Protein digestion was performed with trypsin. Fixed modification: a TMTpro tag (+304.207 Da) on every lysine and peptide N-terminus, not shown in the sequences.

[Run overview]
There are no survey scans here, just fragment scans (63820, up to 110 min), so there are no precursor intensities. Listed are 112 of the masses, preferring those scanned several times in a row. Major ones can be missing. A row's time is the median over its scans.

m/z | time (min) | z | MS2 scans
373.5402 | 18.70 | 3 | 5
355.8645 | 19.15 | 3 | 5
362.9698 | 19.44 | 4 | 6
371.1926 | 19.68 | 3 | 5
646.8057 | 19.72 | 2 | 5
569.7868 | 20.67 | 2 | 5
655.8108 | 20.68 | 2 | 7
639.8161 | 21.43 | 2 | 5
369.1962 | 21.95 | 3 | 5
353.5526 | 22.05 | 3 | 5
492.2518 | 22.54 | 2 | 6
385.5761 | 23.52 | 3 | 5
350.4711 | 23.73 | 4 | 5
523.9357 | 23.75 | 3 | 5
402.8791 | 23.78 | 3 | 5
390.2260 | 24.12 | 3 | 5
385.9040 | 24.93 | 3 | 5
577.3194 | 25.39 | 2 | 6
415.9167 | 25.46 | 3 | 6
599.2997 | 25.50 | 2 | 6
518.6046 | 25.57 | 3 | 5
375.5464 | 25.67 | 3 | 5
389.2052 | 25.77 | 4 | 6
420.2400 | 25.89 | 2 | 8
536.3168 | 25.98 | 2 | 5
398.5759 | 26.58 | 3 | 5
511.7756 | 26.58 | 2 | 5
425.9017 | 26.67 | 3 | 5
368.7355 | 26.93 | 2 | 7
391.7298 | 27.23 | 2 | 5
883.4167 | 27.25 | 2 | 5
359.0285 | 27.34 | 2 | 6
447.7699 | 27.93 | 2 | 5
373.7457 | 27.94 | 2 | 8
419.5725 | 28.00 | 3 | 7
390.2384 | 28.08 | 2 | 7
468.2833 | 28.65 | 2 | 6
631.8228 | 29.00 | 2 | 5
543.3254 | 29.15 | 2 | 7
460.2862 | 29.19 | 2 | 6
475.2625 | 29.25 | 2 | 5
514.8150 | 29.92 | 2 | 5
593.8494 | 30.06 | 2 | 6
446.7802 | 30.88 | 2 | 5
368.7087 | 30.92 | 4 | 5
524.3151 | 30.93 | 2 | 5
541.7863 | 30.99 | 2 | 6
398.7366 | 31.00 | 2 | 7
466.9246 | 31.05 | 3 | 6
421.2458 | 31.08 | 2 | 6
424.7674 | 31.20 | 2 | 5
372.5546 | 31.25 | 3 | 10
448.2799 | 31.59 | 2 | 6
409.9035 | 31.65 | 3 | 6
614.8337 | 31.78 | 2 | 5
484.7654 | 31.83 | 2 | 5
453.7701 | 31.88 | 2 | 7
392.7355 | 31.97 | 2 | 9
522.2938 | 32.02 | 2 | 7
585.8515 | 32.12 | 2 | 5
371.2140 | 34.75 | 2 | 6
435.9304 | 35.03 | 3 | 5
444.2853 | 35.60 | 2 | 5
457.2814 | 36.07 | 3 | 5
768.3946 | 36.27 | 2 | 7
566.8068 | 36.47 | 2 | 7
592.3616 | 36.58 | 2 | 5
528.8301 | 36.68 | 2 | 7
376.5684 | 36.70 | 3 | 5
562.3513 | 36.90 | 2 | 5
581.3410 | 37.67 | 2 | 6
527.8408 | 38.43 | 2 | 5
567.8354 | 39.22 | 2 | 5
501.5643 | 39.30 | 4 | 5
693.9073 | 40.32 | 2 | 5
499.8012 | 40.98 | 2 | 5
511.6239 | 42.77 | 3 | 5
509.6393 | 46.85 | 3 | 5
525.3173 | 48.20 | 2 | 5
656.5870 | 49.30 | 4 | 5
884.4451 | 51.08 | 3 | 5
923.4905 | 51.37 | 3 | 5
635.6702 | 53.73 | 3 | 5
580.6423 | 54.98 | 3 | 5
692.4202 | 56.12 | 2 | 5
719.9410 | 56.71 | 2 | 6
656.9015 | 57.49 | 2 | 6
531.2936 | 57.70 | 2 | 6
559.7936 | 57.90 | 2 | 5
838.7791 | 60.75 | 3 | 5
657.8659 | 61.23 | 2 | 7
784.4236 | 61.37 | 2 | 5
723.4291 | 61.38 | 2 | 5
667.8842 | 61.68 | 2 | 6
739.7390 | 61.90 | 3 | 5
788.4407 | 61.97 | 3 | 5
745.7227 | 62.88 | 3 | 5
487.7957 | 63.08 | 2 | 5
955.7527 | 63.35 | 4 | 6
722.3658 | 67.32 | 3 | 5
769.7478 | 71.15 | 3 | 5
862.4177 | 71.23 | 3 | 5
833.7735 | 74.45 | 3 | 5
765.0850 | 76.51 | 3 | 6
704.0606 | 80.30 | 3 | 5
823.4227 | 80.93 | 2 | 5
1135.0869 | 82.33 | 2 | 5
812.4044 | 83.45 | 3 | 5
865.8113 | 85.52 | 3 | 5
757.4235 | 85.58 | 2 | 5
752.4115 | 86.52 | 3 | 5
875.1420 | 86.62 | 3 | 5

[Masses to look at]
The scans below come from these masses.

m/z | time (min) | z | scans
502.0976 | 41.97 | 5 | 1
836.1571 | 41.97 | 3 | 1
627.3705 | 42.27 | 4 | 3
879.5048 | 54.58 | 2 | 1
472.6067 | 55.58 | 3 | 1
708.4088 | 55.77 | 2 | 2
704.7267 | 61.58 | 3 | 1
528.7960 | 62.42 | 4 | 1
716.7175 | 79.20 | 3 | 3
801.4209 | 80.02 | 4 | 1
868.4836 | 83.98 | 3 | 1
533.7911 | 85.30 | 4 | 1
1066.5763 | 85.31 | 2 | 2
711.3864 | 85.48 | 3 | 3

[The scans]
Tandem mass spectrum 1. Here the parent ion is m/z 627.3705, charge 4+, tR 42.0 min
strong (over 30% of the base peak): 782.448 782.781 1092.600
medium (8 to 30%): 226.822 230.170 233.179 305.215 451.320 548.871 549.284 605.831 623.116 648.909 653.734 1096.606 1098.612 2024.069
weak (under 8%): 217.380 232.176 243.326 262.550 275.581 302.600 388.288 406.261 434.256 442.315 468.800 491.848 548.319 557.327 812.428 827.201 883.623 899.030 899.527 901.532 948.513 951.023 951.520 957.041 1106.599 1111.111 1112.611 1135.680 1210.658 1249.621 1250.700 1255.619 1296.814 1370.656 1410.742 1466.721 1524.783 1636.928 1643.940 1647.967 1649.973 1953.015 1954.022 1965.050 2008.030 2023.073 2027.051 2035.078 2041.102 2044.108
Hits:
1) EDNKDAENVKK, 99%
Peak assignments:
605.831 b5++
451.320 y1
549.284 b2
648.909 y6++
623.116 precursor-NH3++++
305.215 tag ion
548.871 y4++
434.256 b1
883.623 y2
812.428 b9++
548.319 b4++
1210.658 b5
442.315 y2++
1296.814 y6
491.848 y3++
1524.783 b8
1410.742 b7
406.261 a1

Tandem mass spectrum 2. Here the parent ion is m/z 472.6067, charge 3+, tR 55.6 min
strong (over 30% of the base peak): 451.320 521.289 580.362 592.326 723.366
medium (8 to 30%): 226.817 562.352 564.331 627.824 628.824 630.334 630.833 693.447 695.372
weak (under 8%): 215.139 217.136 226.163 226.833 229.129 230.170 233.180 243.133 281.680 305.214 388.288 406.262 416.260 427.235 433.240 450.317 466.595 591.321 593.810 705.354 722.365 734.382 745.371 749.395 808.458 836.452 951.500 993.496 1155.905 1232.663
Hits:
1) TDAMLEK, 98%
Peak assignments:
592.326 b3
723.366 b4
580.362 y2
521.289 b2
451.320 y1
695.372 a4
693.447 y3
562.352 y2-H2O
564.331 a3
305.214 tag ion
406.262 b1
281.680 y2-H2O++
215.139 int LE-CO
836.452 b5
243.133 int LE
808.458 a5
705.354 b4-H2O
226.163 y1++

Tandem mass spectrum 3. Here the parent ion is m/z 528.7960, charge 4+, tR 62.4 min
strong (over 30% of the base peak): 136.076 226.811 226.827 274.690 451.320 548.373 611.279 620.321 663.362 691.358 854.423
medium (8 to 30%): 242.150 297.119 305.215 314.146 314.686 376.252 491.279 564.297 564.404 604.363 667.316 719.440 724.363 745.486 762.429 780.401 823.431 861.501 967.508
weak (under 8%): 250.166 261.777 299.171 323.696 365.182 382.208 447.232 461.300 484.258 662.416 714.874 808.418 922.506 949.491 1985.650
Hits:
1) AN[+0.9840]EAYLQGQLGNPK, 99%
Peak assignments:
548.373 y2
691.358 b4
451.320 y1
136.076 immonium Y
854.423 b5
620.321 b3
663.362 a4
274.690 y2++
491.279 b2
305.215 tag ion
719.440 y4
376.252 b1
314.146 int QGQ
967.508 b6
242.150 int LQ
299.171 int LQG
662.416 y3
949.491 b6-H2O
382.208 int LGNP

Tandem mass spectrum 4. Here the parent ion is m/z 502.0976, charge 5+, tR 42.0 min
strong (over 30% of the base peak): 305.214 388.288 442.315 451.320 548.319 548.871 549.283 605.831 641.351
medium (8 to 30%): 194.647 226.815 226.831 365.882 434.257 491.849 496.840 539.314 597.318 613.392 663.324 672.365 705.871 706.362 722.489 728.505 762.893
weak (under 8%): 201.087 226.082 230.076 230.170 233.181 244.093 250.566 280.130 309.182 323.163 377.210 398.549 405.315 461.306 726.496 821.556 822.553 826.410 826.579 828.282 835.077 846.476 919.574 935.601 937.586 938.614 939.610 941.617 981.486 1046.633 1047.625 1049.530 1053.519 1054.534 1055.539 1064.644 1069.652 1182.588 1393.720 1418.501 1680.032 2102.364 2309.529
Same neutral mass as scan 1, at another charge and at about the same time. The peaks in common include that scan's b1, b2, b4++, b5++, y1, y2++, y3++ and y4++.
Hits:
1) EDNKDAENVKK, 99%
Peak assignments:
442.315 y2++
605.831 b5++
305.214 tag ion
548.871 y4++
451.320 y1
549.283 b2
548.319 b4++
641.351 b6++
434.257 b1
613.392 y5++
491.849 y3++
705.871 b7++
762.893 b8++
663.324 b3
539.314 b4-H2O++
597.318 b5-NH3++
244.093 int EN
226.082 int EN-H2O
201.087 int AE
230.076 int DN
1393.720 b7-NH3

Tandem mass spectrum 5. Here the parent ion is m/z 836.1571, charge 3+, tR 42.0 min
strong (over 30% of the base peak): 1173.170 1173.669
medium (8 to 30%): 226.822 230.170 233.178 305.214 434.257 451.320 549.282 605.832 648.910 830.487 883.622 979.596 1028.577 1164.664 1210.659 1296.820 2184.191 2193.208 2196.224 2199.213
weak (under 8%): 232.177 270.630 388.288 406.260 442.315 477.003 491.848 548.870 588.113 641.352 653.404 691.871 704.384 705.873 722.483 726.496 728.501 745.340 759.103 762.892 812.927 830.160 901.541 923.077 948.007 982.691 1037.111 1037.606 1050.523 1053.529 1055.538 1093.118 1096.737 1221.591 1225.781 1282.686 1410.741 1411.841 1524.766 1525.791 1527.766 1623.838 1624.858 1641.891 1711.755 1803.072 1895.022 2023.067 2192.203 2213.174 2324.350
Same neutral mass as scan 4, in a different charge state and at about the same time. Shared peaks include that scan's b5++, b6++, b7++, b8++, y1, y2++, y3++ and y4++.
Hits:
1) EDNKDAENVKK, 99%
Peak assignments:
1210.659 b5
451.320 y1
549.282 b2
830.487 precursor-NH3+++
305.214 tag ion
648.910 y6++
605.832 b5++
979.596 y9++
883.622 y2
1296.820 y6
1028.577 b10++
434.257 b1
830.160 precursor-H2O+++
1037.606 y10++ iso1
762.892 b8++
1096.737 y4
1410.741 b7
641.352 b6++
548.870 y4++
442.315 y2++
491.848 y3++
653.404 y9+++
705.873 b7++
982.691 y3
1037.111 y10++
1225.781 y5
1623.838 b9
1411.841 y7
1524.766 b8
406.260 a1

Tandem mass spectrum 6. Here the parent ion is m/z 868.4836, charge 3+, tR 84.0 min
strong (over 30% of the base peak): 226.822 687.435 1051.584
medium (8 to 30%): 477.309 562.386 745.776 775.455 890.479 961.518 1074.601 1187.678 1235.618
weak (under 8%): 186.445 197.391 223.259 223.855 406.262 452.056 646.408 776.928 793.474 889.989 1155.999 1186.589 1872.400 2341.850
Hits:
1) LDLEN[+0.9840]AILIHDPQLELAPQR, 90%
Peak assignments:
1051.584 y9
961.518 b6
1187.678 b8
890.479 b5
1074.601 b7
775.455 b4
776.928 b11++
646.408 b3

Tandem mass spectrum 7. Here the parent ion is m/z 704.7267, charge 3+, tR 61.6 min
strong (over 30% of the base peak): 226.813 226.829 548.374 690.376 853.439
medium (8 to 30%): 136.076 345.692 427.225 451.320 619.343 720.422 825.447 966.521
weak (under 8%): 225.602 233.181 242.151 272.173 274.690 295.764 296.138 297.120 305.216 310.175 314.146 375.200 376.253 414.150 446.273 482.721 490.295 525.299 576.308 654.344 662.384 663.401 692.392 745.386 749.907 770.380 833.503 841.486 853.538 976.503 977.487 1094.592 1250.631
Same neutral mass as scan 3, at another charge. A modification may sit on another residue here, which would move the fragments between the two sites. Shared peaks include scan 3's b1, y1, y2 and y2++.
Hits:
1) ANEAYLQGQLGN[+0.9840]PK, 99%
Peak assignments:
548.374 y2
853.439 b5
690.376 b4
966.521 b6
720.422 y4
136.076 immonium Y
451.320 y1
619.343 b3
825.447 a5
1094.592 b7
376.253 b1
314.146 int QGQ
663.401 y3
833.503 y5
274.690 y2++
242.151 int LQ
490.295 b2
662.384 a4
305.216 tag ion

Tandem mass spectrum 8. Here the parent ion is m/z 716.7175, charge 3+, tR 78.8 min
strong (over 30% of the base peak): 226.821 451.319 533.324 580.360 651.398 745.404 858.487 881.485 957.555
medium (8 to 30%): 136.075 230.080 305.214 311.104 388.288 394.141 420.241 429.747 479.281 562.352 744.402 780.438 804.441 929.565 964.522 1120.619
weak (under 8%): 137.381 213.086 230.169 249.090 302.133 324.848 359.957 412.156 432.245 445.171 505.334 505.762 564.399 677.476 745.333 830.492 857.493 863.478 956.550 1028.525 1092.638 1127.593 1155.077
Hits:
1) DLPDLVYM[+15.9949]TEAEK, 99%
Peak assignments:
858.487 b5
745.404 b4
957.555 b6
651.398 y3
451.319 y1
580.360 y2
533.324 b2
881.485 y5
136.075 immonium Y
780.438 y4
420.241 b1
311.104 int YM[+15.9949]
1120.619 b7
394.141 int YM[+15.9949]T-H2O
305.214 tag ion
929.565 a6
562.352 y2-H2O
964.522 y6-CH4SO
213.086 int PD
432.245 y5-H2O++
863.478 y5-H2O
249.090 int M[+15.9949]T
1028.525 y6
1127.593 y7-CH4SO
830.492 a5
505.334 a2
412.156 int YM[+15.9949]T
505.762 y6-H2O++
302.133 int TEA

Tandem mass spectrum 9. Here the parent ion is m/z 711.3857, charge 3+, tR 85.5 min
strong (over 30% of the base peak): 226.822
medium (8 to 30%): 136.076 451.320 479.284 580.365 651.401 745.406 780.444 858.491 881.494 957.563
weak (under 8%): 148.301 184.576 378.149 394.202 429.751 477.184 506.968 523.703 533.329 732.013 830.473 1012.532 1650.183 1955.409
Relative to scan 8, this peptide measures about 16.00 Da lighter. Recurring here: that scan's b4, b5, b6, y1, y2, y3, y4 and y5. Shifted by that mass: scan 8's y6 to 1012.532.
Hits:
1) DLPDLVYMTEAEK, 99%
Peak assignments:
858.491 b5
745.406 b4
957.563 b6
651.401 y3
451.320 y1
580.365 y2
136.076 immonium Y
780.444 y4
881.494 y5
533.329 b2
1012.532 y6

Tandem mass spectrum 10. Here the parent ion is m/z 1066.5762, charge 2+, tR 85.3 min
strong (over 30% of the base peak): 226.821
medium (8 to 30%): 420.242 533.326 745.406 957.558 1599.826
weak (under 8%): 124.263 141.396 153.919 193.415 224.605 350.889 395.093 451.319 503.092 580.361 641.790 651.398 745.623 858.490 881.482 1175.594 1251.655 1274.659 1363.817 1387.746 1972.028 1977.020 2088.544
The same neutral mass as scan 9, at another charge and at about the same time. Recurring here: scan 9's b2, b4, b5, b6, y1, y2, y3 and y5.
Hits:
1) DLPDLVYMTEAEK, 99%
Peak assignments:
420.242 b1
745.406 b4
957.558 b6
533.326 b2
1599.826 y11
858.490 b5
651.398 y3
881.482 y5
580.361 y2
1387.746 y9
1175.594 y7
451.319 y1
1251.655 b8
1274.659 y8

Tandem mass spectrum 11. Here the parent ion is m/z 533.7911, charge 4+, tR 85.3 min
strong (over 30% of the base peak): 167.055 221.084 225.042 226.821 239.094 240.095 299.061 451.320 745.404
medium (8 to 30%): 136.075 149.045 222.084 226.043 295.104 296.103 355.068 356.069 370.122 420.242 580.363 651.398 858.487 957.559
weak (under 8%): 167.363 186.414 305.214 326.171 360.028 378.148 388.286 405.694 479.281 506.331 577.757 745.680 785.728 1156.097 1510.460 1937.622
The same neutral mass as scan 9, in a different charge state and at about the same time. Recurring here: scan 9's b4, b5, b6, y1, y2 and y3.
Hits:
1) DLPDLVYMTEAEK, 99%
Peak assignments:
745.404 b4
451.320 y1
858.487 b5
420.242 b1
580.363 y2
651.398 y3
957.559 b6
136.075 immonium Y
326.171 int LPD
305.214 tag ion

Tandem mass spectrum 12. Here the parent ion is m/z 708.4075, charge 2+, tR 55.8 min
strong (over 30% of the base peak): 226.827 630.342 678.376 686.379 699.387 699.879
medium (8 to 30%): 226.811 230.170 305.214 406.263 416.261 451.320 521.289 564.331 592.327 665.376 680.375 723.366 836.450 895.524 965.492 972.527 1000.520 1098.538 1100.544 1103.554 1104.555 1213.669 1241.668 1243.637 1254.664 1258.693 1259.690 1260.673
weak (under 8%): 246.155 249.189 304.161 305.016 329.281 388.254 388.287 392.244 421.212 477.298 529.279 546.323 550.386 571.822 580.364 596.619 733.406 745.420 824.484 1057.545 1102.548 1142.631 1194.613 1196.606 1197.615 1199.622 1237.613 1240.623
Same neutral mass as scan 2, in a different charge state and at about the same time. Shared peaks include that scan's b1, b2, b3, b4, b5, y1 and y2.
Hits:
1) TDAMLEK, 90%
Peak assignments:
451.320 y1
521.289 b2
564.331 a3
836.450 b5
723.366 b4
305.214 tag ion
965.492 b6
895.524 y5
406.263 b1
592.327 b3
580.364 y2
824.484 y4

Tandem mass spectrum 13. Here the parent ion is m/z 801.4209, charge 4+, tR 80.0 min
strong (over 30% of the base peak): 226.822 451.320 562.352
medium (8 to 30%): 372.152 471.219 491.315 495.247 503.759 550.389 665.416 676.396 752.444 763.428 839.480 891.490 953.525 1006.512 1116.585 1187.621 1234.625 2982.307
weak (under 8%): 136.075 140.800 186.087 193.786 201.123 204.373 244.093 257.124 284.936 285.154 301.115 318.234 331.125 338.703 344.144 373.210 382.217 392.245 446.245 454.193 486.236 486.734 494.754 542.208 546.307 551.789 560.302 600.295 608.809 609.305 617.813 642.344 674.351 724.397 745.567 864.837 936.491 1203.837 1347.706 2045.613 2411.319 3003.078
Hits:
1) SVANSQDIDLVVDANAVAYNSSDVK, 99%
Peak assignments:
451.320 y1
562.352 b3
676.396 b4
1006.512 b7
550.389 y2
1234.625 b9
839.480 y5
1187.621 y8
491.315 b2
953.525 y6
752.444 y4
372.152 int DANA
665.416 y3
763.428 b5
891.490 b6
1116.585 y7
331.125 int SQD
392.245 b1
136.075 immonium Y
344.144 int DID
936.491 y6-NH3
1347.706 b10
244.093 int QD
285.154 int VAN
301.115 int DAN
257.124 int ANA
186.087 int AN

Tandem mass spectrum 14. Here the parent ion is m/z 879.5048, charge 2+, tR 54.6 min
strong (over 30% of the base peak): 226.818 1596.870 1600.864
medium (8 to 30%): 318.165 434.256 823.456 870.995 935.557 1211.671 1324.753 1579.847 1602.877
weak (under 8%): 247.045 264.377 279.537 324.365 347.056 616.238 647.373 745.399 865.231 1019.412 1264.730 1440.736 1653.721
Hits:
1) ELFEEQAKR, 90%
Peak assignments:
870.995 precursor-NH3++
935.557 y5
1324.753 y8
434.256 b1
1211.671 y7
823.456 b4

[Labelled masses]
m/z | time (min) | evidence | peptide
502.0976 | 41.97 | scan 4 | EDNKDAENVKK
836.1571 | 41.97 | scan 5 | EDNKDAENVKK
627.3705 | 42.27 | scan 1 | EDNKDAENVKK
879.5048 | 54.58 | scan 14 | ELFEEQAKR
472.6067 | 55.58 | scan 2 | TDAMLEK
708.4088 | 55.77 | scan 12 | TDAMLEK
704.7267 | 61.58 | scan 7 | ANEAYLQGQLGN[+0.9840]PK
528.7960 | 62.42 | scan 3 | AN[+0.9840]EAYLQGQLGNPK
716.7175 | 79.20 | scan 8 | DLPDLVYM[+15.9949]TEAEK
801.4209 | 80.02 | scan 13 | SVANSQDIDLVVDANAVAYNSSDVK
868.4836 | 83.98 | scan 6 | LDLEN[+0.9840]AILIHDPQLELAPQR
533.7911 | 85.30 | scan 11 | DLPDLVYMTEAEK
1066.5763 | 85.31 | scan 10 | DLPDLVYMTEAEK
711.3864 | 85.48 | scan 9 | DLPDLVYMTEAEK